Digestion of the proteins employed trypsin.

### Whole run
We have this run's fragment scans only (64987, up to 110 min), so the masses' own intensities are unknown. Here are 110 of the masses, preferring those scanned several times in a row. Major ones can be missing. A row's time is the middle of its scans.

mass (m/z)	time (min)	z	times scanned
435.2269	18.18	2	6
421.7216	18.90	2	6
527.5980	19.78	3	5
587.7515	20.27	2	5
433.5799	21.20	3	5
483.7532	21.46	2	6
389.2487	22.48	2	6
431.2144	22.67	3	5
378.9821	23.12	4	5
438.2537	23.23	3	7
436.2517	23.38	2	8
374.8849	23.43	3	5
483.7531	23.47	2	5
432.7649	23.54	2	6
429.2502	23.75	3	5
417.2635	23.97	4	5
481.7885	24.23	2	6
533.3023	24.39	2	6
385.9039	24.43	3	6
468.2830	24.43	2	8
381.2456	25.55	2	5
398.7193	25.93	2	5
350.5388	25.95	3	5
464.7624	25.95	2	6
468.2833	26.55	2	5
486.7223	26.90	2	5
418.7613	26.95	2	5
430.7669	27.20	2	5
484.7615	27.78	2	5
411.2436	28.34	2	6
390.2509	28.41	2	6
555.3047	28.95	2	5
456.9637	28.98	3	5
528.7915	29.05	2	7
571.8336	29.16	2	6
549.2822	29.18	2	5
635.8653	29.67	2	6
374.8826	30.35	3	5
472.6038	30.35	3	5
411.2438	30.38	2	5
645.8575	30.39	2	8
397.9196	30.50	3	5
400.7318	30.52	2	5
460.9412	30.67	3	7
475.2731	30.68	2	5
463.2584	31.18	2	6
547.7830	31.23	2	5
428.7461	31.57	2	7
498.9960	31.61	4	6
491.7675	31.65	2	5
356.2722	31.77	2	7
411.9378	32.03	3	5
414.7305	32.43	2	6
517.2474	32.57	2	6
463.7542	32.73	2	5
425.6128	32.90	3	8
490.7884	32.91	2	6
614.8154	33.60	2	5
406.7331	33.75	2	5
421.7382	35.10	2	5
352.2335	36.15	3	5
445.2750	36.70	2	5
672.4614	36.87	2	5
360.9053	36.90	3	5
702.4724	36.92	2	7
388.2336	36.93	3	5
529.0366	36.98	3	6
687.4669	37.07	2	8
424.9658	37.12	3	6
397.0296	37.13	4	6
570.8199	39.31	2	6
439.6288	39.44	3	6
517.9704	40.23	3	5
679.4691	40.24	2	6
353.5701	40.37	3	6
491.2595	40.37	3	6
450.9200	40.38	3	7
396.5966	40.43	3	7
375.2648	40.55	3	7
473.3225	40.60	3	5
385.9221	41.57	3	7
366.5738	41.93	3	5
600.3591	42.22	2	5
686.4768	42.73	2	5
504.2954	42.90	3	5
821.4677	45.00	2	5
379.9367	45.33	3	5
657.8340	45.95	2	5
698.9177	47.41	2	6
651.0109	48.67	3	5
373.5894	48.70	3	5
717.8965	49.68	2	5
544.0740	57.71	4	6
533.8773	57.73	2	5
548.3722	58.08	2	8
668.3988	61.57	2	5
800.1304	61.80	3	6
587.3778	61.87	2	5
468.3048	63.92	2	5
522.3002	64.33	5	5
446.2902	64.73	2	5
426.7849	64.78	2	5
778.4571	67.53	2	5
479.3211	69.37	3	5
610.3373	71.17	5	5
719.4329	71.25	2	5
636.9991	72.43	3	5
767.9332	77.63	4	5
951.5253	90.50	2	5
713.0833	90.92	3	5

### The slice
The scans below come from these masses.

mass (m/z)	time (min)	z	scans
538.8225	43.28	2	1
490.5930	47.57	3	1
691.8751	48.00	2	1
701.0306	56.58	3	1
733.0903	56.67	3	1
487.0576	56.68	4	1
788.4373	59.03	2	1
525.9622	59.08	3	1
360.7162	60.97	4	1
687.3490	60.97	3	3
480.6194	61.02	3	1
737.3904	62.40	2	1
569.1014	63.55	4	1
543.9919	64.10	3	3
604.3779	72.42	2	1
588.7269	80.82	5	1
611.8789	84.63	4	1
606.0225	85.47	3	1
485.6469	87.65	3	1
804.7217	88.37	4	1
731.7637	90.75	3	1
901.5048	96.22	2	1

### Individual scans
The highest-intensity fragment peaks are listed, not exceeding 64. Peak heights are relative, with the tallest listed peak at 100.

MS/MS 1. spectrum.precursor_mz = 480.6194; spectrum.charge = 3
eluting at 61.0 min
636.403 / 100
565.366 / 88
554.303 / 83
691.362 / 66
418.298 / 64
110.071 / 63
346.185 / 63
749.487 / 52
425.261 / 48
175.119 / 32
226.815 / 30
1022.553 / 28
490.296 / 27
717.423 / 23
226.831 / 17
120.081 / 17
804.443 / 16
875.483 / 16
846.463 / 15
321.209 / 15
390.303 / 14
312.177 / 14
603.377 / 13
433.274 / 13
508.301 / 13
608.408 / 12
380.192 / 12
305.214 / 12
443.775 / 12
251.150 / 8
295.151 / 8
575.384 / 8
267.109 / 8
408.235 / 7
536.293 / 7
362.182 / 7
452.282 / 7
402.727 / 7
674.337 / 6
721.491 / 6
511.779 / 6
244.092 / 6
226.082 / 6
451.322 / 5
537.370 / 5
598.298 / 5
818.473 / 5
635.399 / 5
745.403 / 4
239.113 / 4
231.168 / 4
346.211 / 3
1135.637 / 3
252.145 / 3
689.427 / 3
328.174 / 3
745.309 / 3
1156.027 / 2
What each peak is: 110.071 (immonium H), 120.081 (immonium F), 175.119 (y1), 239.113 (int. HE-CO), 251.150 (int. LH), 267.109 (int. HE), 295.151 (y2-NH3), 305.214 (tag ion), 312.177 (y2), 346.185 (y5 2+), 362.182 (int. LHE-H2O), 380.192 (int. LHE), 390.303 (a1), 402.727 (y6 2+), 408.235 (y3-NH3), 418.298 (b1), 425.261 (y3), 443.775 (b5 2+), 508.301 (b6 2+), 511.779 (y8 2+), 536.293 (y4-H2O), 537.370 (a2), 554.303 (y4), 565.366 (b2), 608.408 (a3), 636.403 (b3), 674.337 (y5-NH3), 691.362 (y5), 721.491 (a4), 749.487 (b4), 804.443 (y6), 875.483 (y7), 1022.553 (y8)
Interpretation: (tmtpro)-IFALHELHR
Reliability: 99%
Lower-ranked matches: none close

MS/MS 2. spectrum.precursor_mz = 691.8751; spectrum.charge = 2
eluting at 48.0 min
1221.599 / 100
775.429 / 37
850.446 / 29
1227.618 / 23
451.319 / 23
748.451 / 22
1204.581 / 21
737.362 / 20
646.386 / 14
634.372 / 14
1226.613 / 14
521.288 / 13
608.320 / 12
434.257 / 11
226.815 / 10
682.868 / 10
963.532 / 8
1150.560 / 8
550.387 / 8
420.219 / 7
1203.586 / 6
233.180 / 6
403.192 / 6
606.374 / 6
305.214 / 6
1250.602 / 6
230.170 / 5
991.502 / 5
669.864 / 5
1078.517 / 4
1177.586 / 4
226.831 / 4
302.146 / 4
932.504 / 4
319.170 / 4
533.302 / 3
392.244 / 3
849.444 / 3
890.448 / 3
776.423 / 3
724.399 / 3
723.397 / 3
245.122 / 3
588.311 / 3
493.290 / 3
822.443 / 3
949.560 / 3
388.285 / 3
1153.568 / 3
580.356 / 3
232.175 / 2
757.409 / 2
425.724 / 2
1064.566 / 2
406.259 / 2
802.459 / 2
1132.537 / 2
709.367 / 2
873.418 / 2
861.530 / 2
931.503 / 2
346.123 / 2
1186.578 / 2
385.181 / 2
What each peak is: 245.122 (y2-NH3), 302.146 (y3-NH3), 305.214 (tag ion), 319.170 (y3), 346.123 (int. TDE), 392.244 (b1), 403.192 (y4-NH3), 420.219 (y4), 493.290 (b2), 533.302 (y5), 608.320 (b3), 646.386 (y6), 682.868 (parent-H2O 2+), 709.367 (a4), 737.362 (b4), 757.409 (y7-H2O), 775.429 (y7), 850.446 (b5), 873.418 (y8-NH3), 890.448 (y8), 963.532 (b6), 991.502 (y9), 1064.566 (b7)
Interpretation: (tmtpro)-STDELITGSR
Reliability: 99%
Lower-ranked matches: none close

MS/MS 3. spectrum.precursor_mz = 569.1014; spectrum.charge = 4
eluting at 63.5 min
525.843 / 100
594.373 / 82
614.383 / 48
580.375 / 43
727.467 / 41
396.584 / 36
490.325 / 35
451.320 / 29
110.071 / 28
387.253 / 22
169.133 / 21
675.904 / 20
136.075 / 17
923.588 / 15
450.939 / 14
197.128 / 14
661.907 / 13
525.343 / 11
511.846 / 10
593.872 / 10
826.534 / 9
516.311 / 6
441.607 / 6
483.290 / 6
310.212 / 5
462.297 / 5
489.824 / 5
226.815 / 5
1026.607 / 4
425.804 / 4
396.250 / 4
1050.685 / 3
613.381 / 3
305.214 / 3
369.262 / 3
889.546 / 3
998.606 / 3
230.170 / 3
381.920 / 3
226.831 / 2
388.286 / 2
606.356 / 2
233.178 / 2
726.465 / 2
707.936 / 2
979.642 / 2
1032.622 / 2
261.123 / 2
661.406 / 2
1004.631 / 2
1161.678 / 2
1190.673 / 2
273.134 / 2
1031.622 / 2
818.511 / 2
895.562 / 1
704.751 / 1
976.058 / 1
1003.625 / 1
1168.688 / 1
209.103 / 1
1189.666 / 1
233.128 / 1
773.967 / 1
What each peak is: 110.071 (immonium H), 136.075 (immonium Y), 169.133 (int. PV-CO), 197.128 (int. PV), 209.103 (int. AH), 233.128 (int. YP-CO), 261.123 (int. YP), 305.214 (tag ion), 310.212 (int. PVL), 369.262 (b1 2+), 396.584 (b5 3+), 425.804 (b2 2+), 450.939 (b6 3+), 451.320 (y1), 462.297 (y5 2+), 483.290 (b7 3+), 490.325 (b3 2+), 516.311 (b8 3+), 525.843 (b4 2+), 594.373 (b5 2+), 614.383 (y2), 675.904 (b6 2+), 727.467 (y3), 773.967 (b8 2+), 826.534 (y4), 923.588 (y5), 979.642 (b3), 1050.685 (b4)
Interpretation: (tmtpro)-K(tmtpro)LEAHYPVLYK(tmtpro)
Reliability: 99%
Lower-ranked matches: none close

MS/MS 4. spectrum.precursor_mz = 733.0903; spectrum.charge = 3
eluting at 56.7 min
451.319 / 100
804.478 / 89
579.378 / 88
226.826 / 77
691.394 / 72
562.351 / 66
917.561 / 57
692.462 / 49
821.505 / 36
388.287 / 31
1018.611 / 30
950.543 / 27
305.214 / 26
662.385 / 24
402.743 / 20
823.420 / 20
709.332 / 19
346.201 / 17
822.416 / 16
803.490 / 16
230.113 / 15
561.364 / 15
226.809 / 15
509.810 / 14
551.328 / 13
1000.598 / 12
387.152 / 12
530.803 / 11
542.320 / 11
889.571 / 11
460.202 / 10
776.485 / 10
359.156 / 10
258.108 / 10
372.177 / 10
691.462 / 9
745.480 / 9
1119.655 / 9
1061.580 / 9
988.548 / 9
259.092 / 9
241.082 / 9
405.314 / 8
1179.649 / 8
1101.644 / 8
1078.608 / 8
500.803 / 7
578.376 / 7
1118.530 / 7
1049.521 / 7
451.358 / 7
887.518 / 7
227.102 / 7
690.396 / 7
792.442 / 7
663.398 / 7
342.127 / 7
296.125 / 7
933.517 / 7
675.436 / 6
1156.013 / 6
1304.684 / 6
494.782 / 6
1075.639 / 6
What each peak is: 230.113 (int. TQ), 241.082 (int. EE-H2O), 258.108 (int. QE), 259.092 (int. EE), 305.214 (tag ion), 346.201 (b3 2+), 359.156 (int. TQE), 372.177 (int. EEL), 387.152 (int. QEE), 402.743 (b4 2+), 405.314 (a1), 451.319 (y1), 460.202 (int. TTQE), 500.803 (b6-H2O 2+), 509.810 (b6 2+), 530.803 (y6-H2O 2+), 551.328 (b7-H2O 2+), 561.364 (y2-H2O), 562.351 (b2), 579.378 (y2), 663.398 (a3), 675.436 (y3-NH3), 691.394 (b3), 692.462 (y3), 776.485 (a4), 803.490 (y4-H2O), 804.478 (b4), 821.505 (y4), 889.571 (a5), 917.561 (b5), 933.517 (y5-NH3), 950.543 (y5), 1000.598 (b6-H2O), 1018.611 (b6), 1061.580 (y6-NH3), 1078.608 (y6), 1101.644 (b7-H2O), 1119.655 (b7), 1179.649 (y7)
Interpretation: K(tmtpro)EELLTTQEELQK(tmtpro)
Reliability: 98%
Lower-ranked matches: none close

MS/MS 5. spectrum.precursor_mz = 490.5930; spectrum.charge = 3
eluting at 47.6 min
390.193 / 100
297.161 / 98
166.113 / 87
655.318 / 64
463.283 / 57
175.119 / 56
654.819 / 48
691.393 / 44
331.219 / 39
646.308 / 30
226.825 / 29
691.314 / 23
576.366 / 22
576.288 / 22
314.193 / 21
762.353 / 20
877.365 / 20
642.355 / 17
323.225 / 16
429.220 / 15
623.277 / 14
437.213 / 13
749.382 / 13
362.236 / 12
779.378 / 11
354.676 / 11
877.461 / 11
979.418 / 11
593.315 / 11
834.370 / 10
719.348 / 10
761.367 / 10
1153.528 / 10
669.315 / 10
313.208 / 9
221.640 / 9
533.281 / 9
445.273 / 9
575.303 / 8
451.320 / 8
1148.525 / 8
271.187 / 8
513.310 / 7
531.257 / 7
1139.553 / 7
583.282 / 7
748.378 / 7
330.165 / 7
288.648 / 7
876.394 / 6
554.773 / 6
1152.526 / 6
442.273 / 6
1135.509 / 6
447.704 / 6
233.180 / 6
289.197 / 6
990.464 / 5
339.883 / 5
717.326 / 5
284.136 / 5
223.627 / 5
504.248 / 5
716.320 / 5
What each peak is: 166.113 (y2 2+), 175.119 (y1), 223.627 (y3 2+), 288.648 (y4-NH3 2+), 297.161 (y4 2+), 313.208 (y2-H2O), 314.193 (y2-NH3), 330.165 (int. TLD), 331.219 (y2), 354.676 (y5 2+), 362.236 (b1), 390.193 (y6 2+), 429.220 (y3-NH3), 445.273 (b2-H2O), 447.704 (y7 2+), 463.283 (b2), 504.248 (y8 2+), 554.773 (y9 2+), 575.303 (y4-H2O), 576.288 (y4-NH3), 576.366 (b3), 593.315 (y4), 691.314 (y5-NH3), 691.393 (b4), 761.367 (y6-H2O), 762.353 (y6-NH3), 779.378 (y6), 876.394 (y7-H2O), 877.461 (b6), 990.464 (y8-NH3), 1139.553 (b8)
Interpretation: (tmtpro)-GTLDADFDRR
Reliability: 99%
Lower-ranked matches: none close

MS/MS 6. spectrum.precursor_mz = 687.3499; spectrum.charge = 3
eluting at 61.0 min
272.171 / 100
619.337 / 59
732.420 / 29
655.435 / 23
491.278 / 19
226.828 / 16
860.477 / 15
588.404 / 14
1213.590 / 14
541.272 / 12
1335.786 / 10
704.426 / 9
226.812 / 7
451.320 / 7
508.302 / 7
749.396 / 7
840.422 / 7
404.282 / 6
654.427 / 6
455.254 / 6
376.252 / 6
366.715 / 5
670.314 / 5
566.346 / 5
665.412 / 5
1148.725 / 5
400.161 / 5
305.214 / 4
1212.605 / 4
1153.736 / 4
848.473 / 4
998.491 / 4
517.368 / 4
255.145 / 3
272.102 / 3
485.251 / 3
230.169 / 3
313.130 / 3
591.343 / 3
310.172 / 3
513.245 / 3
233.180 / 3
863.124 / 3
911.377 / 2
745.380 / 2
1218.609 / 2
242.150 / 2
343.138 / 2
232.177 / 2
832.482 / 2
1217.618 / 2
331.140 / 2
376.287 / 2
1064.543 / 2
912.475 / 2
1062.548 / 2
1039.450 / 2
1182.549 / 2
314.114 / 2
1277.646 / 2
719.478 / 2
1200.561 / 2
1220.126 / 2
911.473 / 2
What each peak is: 242.150 (int. QI), 255.145 (y2-NH3), 272.171 (y2), 305.214 (tag ion), 331.140 (int. QW(ox)), 376.252 (b1), 491.278 (b2), 541.272 (y5), 591.343 (a3), 619.337 (b3), 670.314 (y6), 704.426 (a4), 732.420 (b4), 832.482 (a5), 840.422 (y8), 860.477 (b5), 998.491 (y10), 1062.548 (b6), 1182.549 (y11-H2O), 1200.561 (y11), 1277.646 (b9)
Interpretation: (tmtpro)-ADQIQW(ox)SAGIEPGDPR
Reliability: 90%
Lower-ranked matches: none close

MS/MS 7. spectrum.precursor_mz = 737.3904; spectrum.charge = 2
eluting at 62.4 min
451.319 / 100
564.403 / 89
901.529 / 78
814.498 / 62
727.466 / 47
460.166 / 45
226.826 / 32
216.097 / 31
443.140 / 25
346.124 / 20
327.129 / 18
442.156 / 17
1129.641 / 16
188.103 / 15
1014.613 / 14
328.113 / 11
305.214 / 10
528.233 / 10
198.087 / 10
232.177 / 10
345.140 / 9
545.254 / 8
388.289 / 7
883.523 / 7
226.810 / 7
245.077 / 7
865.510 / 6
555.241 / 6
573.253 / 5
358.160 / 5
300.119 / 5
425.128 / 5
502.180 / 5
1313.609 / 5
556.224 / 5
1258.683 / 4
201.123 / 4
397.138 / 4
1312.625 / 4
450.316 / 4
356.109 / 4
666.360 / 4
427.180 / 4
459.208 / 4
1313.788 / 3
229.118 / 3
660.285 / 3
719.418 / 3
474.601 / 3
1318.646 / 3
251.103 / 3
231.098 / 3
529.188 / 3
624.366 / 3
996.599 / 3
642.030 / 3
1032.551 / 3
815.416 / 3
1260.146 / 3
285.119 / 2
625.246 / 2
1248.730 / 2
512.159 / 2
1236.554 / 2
What each peak is: 188.103 (a2), 198.087 (b2-H2O), 201.123 (int. LS), 216.097 (b2), 229.118 (int. DL), 231.098 (int. TE), 245.077 (int. ED), 251.103 (int. SY), 305.214 (tag ion), 327.129 (b3-H2O), 328.113 (b3-NH3), 345.140 (b3), 346.124 (int. TED), 358.160 (int. EDL), 442.156 (b4-H2O), 443.140 (b4-NH3), 451.319 (y1), 459.208 (int. TEDL), 460.166 (b4), 545.254 (a5), 555.241 (b5-H2O), 556.224 (b5-NH3), 564.403 (y2), 573.253 (b5), 660.285 (b6), 727.466 (y3), 814.498 (y4), 883.523 (y5-H2O), 901.529 (y5), 996.599 (y6-H2O), 1014.613 (y6), 1129.641 (y7), 1258.683 (y8)
Interpretation: NTEDLSSYLK(tmtpro)
Reliability: 99%
Lower-ranked matches: none close

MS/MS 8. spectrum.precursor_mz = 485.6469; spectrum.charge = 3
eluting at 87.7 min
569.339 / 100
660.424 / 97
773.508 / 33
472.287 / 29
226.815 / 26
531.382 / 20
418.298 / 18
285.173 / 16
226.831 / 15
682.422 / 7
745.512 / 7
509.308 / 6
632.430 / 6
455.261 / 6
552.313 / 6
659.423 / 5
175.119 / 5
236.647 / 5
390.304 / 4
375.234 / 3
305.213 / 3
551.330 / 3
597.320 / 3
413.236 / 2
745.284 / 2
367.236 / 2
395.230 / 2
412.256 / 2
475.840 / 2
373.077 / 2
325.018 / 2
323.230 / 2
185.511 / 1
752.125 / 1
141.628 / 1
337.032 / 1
What each peak is: 175.119 (y1), 236.647 (y4 2+), 285.173 (y5 2+), 305.213 (tag ion), 375.234 (y3), 390.304 (a1), 395.230 (int. IPPS), 418.298 (b1), 455.261 (y4-NH3), 472.287 (y4), 531.382 (b2), 551.330 (y5-H2O), 552.313 (y5-NH3), 569.339 (y5), 632.430 (a3), 660.424 (b3), 682.422 (y6), 745.512 (a4), 773.508 (b4)
Interpretation: (tmtpro)-LLEIIPPSIR
Reliability: 99%
Lower-ranked matches: none close

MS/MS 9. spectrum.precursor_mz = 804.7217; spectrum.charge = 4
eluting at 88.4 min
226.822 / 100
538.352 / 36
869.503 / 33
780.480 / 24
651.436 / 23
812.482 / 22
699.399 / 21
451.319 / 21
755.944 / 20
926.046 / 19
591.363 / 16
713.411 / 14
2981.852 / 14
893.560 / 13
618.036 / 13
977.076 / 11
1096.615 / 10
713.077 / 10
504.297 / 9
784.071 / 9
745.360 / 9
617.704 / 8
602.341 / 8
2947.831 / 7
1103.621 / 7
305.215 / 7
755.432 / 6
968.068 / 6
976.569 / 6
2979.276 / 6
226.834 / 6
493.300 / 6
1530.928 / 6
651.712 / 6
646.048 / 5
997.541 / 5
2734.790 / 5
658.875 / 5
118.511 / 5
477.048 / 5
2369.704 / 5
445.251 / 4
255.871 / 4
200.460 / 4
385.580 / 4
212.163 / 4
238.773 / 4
What each peak is: 305.215 (tag ion), 451.319 (y1), 493.300 (b3 2+), 538.352 (y2), 591.363 (b5 2+), 651.436 (y3), 699.399 (b7 2+), 755.944 (b8 2+), 780.480 (y4), 812.482 (b9 2+), 869.503 (b10 2+), 893.560 (y5), 926.046 (b11 2+), 976.569 (b12 2+), 977.076 (b12 2+ isotope), 1103.621 (b15-H2O 2+)
Interpretation: (tmtpro)-TK(tmtpro)M(ox)PVSELLNLTQGSVIELSK(tmtpro)
Reliability: 99%
Lower-ranked matches: none close

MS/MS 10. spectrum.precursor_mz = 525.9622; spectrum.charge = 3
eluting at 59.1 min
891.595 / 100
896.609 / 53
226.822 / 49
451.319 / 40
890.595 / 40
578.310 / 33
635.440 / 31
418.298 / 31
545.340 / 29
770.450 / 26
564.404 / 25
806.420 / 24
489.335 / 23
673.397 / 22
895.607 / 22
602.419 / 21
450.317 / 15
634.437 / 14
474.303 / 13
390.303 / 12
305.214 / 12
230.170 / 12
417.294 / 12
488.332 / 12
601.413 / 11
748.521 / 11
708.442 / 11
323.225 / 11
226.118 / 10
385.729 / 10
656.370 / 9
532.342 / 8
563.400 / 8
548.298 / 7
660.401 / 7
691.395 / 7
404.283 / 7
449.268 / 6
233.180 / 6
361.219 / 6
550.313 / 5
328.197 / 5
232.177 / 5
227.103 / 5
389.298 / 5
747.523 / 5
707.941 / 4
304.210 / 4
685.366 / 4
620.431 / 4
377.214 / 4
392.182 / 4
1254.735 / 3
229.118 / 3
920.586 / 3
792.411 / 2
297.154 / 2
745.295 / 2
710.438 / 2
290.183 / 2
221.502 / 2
What each peak is: 297.154 (int. PQA), 305.214 (tag ion), 328.197 (y6-H2O 2+), 361.219 (y3), 377.214 (y7-NH3 2+), 385.729 (y7 2+), 449.268 (b2), 474.303 (y4), 545.340 (y5), 550.313 (a3), 578.310 (b3), 656.370 (y6-NH3), 673.397 (y6), 691.395 (b4), 770.450 (y7), 806.420 (b5)
Interpretation: (tmtpro)-GSELDPQALSVR
Reliability: 99%
Lower-ranked matches: none close

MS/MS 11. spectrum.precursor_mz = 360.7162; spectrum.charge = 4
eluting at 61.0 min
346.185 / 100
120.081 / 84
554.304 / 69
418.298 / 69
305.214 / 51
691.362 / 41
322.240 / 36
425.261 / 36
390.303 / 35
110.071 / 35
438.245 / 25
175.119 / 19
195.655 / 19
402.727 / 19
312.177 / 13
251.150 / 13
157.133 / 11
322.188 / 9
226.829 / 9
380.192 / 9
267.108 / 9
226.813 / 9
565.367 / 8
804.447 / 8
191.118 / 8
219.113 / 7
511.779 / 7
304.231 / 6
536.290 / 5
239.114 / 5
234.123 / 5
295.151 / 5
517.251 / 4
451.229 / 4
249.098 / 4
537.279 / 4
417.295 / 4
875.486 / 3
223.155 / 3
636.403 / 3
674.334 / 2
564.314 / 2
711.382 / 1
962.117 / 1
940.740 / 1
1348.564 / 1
The same neutral mass as scan 1, in a different charge state and at about the same time. Recurring here: that scan's y3, y4, y5, y5 2+, y6, y6 2+, y7 and y8 2+.
What each peak is: 110.071 (immonium H), 120.081 (immonium F), 175.119 (y1), 191.118 (int. FA-CO), 219.113 (int. FA), 223.155 (int. LH-CO), 239.114 (int. HE-CO), 249.098 (int. HE-H2O), 251.150 (int. LH), 267.108 (int. HE), 295.151 (y2-NH3), 305.214 (tag ion), 312.177 (y2), 322.188 (int. ALH), 346.185 (y5 2+), 380.192 (int. LHE), 390.303 (a1), 402.727 (y6 2+), 418.298 (b1), 425.261 (y3), 438.245 (y7 2+), 451.229 (int. ALHE), 511.779 (y8 2+), 517.251 (int. HELH), 536.290 (y4-H2O), 537.279 (y4-NH3), 554.304 (y4), 565.367 (b2), 636.403 (b3), 674.334 (y5-NH3), 691.362 (y5), 804.447 (y6), 875.486 (y7)
Interpretation: (tmtpro)-IFALHELHR
Reliability: 99%
Lower-ranked matches: none close

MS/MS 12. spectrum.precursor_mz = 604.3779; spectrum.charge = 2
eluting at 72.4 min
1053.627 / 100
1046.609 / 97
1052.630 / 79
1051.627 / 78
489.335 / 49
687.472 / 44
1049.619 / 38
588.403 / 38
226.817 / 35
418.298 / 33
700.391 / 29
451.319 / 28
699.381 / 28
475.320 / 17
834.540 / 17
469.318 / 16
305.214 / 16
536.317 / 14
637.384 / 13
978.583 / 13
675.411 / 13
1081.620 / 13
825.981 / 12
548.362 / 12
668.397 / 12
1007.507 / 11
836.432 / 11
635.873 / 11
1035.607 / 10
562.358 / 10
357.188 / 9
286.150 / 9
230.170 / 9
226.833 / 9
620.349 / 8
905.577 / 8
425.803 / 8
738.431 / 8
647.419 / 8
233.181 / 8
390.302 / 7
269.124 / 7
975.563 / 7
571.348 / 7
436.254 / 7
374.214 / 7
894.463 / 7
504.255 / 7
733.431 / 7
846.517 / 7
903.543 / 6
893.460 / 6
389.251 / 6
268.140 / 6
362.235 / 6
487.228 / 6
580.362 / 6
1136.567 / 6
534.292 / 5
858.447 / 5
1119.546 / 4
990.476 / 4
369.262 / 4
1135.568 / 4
What each peak is: 286.150 (y2-NH3), 305.214 (tag ion), 357.188 (y3-NH3), 362.235 (b1), 374.214 (y3), 475.320 (b2), 504.255 (y4-NH3), 588.403 (b3), 620.349 (y5), 687.472 (b4), 733.431 (y6), 834.540 (b5), 846.517 (y7), 905.577 (b6)
Interpretation: (tmtpro)-GLIVFAQR
Reliability: 99%
Lower-ranked matches: none close
Probable second peptide in the scan: (tmtpro)-LAWQNGHYFTLR (3+), giving 389.251 (y3), 489.335 (b2), 536.317 (y4), 675.411 (b3), 699.381 (y5), 893.460 (y7), 1007.507 (y8), 1135.568 (y9)

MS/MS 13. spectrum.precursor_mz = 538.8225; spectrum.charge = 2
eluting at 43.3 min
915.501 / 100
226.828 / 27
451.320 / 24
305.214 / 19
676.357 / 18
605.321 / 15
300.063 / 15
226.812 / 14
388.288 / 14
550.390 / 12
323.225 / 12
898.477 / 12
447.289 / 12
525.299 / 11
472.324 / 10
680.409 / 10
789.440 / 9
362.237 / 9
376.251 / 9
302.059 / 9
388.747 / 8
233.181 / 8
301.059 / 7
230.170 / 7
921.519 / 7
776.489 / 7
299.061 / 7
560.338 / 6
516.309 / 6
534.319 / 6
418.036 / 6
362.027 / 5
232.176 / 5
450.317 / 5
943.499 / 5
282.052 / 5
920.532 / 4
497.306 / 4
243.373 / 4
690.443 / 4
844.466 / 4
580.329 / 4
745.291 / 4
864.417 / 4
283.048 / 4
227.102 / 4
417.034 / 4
What each peak is: 305.214 (tag ion), 362.237 (b1), 472.324 (y4), 605.321 (b3), 676.357 (b4), 789.440 (b5)
Interpretation: (tmtpro)-GNEAILR
Reliability: 30%
Lower-ranked matches: none close

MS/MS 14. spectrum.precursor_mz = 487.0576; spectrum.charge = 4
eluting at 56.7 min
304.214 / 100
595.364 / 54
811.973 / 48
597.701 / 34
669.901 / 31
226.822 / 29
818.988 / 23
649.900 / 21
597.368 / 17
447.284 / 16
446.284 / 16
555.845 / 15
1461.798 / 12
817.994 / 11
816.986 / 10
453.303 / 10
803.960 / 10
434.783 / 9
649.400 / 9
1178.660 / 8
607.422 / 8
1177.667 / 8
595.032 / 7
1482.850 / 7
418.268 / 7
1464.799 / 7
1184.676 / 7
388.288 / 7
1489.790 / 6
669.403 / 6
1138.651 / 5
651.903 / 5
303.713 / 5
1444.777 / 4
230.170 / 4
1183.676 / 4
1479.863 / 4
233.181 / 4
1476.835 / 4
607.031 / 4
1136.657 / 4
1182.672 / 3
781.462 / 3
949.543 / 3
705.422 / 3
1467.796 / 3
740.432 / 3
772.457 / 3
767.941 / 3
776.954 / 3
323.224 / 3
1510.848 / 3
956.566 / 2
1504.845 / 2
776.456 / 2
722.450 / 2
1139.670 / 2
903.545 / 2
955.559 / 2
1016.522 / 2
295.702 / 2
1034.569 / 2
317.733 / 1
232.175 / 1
What each peak is: 295.702 (y2-NH3 2+), 304.214 (y2 2+), 418.268 (y4 2+), 434.783 (b2 2+), 555.845 (b4 2+), 607.422 (y2), 669.901 (b6 2+), 705.422 (y3-NH3), 722.450 (y3)
Interpretation: (tmtpro)-MK(tmtpro)LEIDK(tmtpro)R
Reliability: 95%
Lower-ranked matches: none close

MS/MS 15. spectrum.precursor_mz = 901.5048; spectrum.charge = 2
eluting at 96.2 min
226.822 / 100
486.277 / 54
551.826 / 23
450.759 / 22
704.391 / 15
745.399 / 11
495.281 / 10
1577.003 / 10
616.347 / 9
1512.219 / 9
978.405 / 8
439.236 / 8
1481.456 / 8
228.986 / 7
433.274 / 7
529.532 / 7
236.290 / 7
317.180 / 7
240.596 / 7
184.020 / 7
What each peak is: none
Interpretation: unknown

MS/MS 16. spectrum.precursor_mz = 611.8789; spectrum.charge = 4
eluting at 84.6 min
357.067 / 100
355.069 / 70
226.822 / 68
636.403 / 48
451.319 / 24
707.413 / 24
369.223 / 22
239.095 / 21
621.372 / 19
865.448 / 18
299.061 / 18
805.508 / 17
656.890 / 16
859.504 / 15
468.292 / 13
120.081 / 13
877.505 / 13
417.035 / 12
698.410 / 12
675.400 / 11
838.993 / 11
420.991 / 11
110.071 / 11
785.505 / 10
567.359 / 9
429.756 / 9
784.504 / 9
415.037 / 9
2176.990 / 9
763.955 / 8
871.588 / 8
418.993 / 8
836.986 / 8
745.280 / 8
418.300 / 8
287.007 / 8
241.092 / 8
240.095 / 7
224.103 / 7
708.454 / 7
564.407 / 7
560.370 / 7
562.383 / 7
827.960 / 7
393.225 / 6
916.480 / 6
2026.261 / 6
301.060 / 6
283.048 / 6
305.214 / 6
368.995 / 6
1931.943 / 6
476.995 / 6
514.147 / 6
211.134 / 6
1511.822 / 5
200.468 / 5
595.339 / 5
What each peak is: 120.081 (immonium F), 305.214 (tag ion), 451.319 (y1), 564.407 (y2), 621.372 (b5 2+), 656.890 (b6 2+), 698.410 (b7-H2O 2+), 707.413 (b7 2+), 708.454 (y4), 763.955 (b8 2+), 805.508 (y5)
Interpretation: (tmtpro)-K(tmtpro)LFEDATLIPSGLK(tmtpro)
Reliability: 99%
Lower-ranked matches: none close
Probable second peptide in the scan: (tmtpro)-LIGGLIMTHSDDNGFVVPPR (4+), giving 369.223 (y3), 468.292 (y4), 567.359 (y5), 871.588 (b6)

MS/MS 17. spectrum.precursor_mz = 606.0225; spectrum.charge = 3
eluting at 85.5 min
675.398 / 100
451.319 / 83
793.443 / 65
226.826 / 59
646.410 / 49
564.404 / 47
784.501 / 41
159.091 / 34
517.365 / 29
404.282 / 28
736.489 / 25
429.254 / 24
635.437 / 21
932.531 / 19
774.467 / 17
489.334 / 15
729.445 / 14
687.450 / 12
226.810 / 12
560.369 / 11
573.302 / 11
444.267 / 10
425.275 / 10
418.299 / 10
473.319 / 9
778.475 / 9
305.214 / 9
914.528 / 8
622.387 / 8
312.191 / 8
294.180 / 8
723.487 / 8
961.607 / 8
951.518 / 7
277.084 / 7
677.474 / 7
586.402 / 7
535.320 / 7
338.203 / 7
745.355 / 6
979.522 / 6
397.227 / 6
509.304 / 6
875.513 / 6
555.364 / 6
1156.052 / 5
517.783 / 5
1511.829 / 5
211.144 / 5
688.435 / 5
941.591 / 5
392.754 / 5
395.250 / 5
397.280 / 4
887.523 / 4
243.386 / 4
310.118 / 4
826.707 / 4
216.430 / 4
What each peak is: 159.091 (immonium W), 277.084 (int. EM(ox)), 305.214 (tag ion), 404.282 (b1), 451.319 (y1), 517.365 (b2), 564.404 (y2), 635.437 (y3), 646.410 (b3), 729.445 (b4-CH4SO), 736.489 (y4), 793.443 (b4), 979.522 (b5)
Interpretation: (tmtpro)-VLEM(ox)WTTALK(tmtpro)
Reliability: 99%
Lower-ranked matches: none close

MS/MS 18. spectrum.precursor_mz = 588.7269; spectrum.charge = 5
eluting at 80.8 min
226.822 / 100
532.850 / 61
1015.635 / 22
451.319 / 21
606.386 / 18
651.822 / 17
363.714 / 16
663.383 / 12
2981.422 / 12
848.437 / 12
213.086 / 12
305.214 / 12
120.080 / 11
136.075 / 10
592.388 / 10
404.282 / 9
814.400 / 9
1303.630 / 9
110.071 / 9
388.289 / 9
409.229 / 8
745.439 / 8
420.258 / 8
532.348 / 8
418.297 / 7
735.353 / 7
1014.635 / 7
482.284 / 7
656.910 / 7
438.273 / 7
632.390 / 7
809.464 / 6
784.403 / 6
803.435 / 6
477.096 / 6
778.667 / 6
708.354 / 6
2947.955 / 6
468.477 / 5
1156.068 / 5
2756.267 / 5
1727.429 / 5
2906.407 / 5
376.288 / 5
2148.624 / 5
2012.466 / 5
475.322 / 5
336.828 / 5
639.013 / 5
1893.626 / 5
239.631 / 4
What each peak is: 110.071 (immonium H), 120.080 (immonium F), 136.075 (immonium Y), 305.214 (tag ion), 376.288 (a1), 404.282 (b1), 409.229 (y3), 532.850 (b4 2+), 606.386 (b5 2+), 632.390 (b3), 651.822 (y10 2+), 656.910 (b6 2+), 708.354 (y11 2+), 735.353 (y5), 814.400 (y13 2+), 848.437 (y6)
Interpretation: (tmtpro)-VLDK(tmtpro)FTPDLPGYHLYYPHR
Reliability: 99%
Lower-ranked matches: none close

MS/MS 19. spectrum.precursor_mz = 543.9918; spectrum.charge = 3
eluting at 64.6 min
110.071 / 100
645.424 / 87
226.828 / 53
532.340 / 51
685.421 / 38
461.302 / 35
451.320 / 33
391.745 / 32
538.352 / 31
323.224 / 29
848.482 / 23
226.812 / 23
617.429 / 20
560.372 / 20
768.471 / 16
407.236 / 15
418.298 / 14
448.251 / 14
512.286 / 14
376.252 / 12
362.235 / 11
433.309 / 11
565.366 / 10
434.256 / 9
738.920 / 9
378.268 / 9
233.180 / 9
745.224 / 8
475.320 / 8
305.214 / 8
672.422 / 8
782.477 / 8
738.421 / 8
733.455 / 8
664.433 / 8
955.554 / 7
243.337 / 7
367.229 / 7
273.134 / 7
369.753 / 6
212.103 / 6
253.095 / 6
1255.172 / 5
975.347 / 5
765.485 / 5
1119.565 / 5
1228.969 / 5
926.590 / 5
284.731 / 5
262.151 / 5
What each peak is: 110.071 (immonium H), 305.214 (tag ion), 376.252 (b1), 391.745 (b5 2+), 433.309 (y1-H2O), 451.320 (y1), 475.320 (b2), 532.340 (b3), 538.352 (y2), 617.429 (a4), 645.424 (b4), 685.421 (y3), 782.477 (b5), 848.482 (y4)
Interpretation: (tmtpro)-AVGLHYFSK(tmtpro)
Reliability: 99%
Lower-ranked matches: none close

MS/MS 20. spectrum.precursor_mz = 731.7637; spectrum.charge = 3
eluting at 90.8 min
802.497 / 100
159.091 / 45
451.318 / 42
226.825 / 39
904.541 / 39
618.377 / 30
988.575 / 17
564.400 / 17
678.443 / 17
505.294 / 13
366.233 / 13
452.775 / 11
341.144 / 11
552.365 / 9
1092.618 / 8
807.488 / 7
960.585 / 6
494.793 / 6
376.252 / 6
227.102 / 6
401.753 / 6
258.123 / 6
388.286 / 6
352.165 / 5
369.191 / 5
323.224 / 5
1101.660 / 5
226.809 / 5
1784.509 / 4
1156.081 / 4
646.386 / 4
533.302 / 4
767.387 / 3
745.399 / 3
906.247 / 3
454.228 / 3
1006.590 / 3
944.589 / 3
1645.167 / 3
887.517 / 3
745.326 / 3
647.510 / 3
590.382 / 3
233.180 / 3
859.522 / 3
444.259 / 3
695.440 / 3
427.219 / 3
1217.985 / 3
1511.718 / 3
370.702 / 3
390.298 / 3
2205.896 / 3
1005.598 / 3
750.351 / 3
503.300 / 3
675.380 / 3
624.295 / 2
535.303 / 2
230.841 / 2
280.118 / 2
What each peak is: 159.091 (immonium W), 227.102 (int. PE), 258.123 (int. AW), 341.144 (int. PEN), 376.252 (b1), 444.259 (y5-NH3 2+), 451.318 (y1), 452.775 (y5 2+), 454.228 (int. PENI), 503.300 (y6 2+), 505.294 (b2), 564.400 (y2), 590.382 (a3), 618.377 (b3), 678.443 (y3), 802.497 (b5), 807.488 (y4), 887.517 (y5-NH3), 904.541 (y5), 960.585 (a6), 988.575 (b6), 1005.598 (y6), 1092.618 (y7), 1101.660 (b7)
Interpretation: (tmtpro)-AELLAWISTPENIK(tmtpro)
Reliability: 99%
Lower-ranked matches: none close

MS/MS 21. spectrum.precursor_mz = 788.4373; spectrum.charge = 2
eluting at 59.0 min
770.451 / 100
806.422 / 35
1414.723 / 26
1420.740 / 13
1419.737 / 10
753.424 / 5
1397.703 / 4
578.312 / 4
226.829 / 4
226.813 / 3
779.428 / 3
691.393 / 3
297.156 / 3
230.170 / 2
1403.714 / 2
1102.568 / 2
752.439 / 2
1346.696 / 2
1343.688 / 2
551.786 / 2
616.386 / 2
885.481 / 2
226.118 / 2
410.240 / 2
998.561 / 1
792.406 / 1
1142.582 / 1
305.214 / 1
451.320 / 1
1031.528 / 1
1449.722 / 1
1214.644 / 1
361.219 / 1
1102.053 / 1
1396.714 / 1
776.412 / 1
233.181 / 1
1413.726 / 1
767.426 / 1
The same neutral mass as scan 10, in a different charge state and at about the same time. Shared peaks include scan 10's b3, b4, b5, y3 and y7.
What each peak is: 226.118 (int. PQ), 297.156 (int. PQA), 305.214 (tag ion), 361.219 (y3), 410.240 (int. PQAL), 578.312 (b3), 691.393 (b4), 752.439 (y7-H2O), 753.424 (y7-NH3), 770.451 (y7), 779.428 (parent-H2O 2+), 806.422 (b5), 885.481 (y8), 998.561 (y9), 1031.528 (b7), 1102.568 (b8), 1214.644 (y11)
Interpretation: (tmtpro)-GSELDPQALSVR
Reliability: 99%
Lower-ranked matches: none close

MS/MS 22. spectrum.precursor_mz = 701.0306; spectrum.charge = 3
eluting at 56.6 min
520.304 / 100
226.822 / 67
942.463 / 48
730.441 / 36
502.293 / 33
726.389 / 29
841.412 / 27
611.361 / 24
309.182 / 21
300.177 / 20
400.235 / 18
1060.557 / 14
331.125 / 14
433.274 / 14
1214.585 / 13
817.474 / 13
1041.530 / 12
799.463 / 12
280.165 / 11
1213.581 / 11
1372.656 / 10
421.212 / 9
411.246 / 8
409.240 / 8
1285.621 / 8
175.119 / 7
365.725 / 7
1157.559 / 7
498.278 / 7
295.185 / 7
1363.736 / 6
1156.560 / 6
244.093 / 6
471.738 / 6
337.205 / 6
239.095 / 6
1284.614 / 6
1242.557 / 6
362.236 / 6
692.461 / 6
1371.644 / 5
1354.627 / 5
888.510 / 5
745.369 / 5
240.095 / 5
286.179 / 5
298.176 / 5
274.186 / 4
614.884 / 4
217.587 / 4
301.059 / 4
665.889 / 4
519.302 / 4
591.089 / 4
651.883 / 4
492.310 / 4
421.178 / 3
What each peak is: 175.119 (y1), 244.093 (int. AGD), 274.186 (y2), 280.165 (int. SPL-H2O), 298.176 (int. SPL), 331.125 (int. SAGD), 362.236 (b1), 411.246 (y3), 421.212 (y7 2+), 433.274 (b2), 471.738 (y8 2+), 492.310 (a3), 498.278 (y4), 502.293 (b3-H2O), 520.304 (b3), 611.361 (y5), 726.389 (y6), 730.441 (b5), 799.463 (b6-H2O), 817.474 (b6), 841.412 (y7), 888.510 (b7), 942.463 (y8), 1041.530 (y9), 1060.557 (b9), 1156.560 (y10), 1157.559 (y10 isotope), 1213.581 (y11), 1214.585 (y11 isotope), 1284.614 (y12), 1285.621 (y12 isotope), 1354.627 (y13-NH3), 1371.644 (y13)
Interpretation: (tmtpro)-GASPLSAGDVTN(deam)DLSHVR
Reliability: 99%
Lower-ranked matches: none close

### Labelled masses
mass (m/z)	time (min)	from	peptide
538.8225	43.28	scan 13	(tmtpro)-GNEAILR (only a guess)
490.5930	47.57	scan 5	(tmtpro)-GTLDADFDRR
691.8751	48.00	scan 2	(tmtpro)-STDELITGSR
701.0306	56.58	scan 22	(tmtpro)-GASPLSAGDVTN(deam)DLSHVR
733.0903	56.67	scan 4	K(tmtpro)EELLTTQEELQK(tmtpro)
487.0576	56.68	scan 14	(tmtpro)-MK(tmtpro)LEIDK(tmtpro)R
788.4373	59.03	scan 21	(tmtpro)-GSELDPQALSVR
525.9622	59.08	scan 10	(tmtpro)-GSELDPQALSVR
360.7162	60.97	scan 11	(tmtpro)-IFALHELHR
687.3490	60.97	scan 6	(tmtpro)-ADQIQW(ox)SAGIEPGDPR
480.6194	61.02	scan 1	(tmtpro)-IFALHELHR
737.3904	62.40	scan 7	NTEDLSSYLK(tmtpro)
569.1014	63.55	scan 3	(tmtpro)-K(tmtpro)LEAHYPVLYK(tmtpro)
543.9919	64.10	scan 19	(tmtpro)-AVGLHYFSK(tmtpro)
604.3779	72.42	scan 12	(tmtpro)-GLIVFAQR
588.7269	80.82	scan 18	(tmtpro)-VLDK(tmtpro)FTPDLPGYHLYYPHR
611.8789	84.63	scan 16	(tmtpro)-K(tmtpro)LFEDATLIPSGLK(tmtpro)
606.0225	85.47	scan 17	(tmtpro)-VLEM(ox)WTTALK(tmtpro)
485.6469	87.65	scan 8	(tmtpro)-LLEIIPPSIR
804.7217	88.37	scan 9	(tmtpro)-TK(tmtpro)M(ox)PVSELLNLTQGSVIELSK(tmtpro)
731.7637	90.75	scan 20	(tmtpro)-AELLAWISTPENIK(tmtpro)
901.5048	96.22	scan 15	unlabelled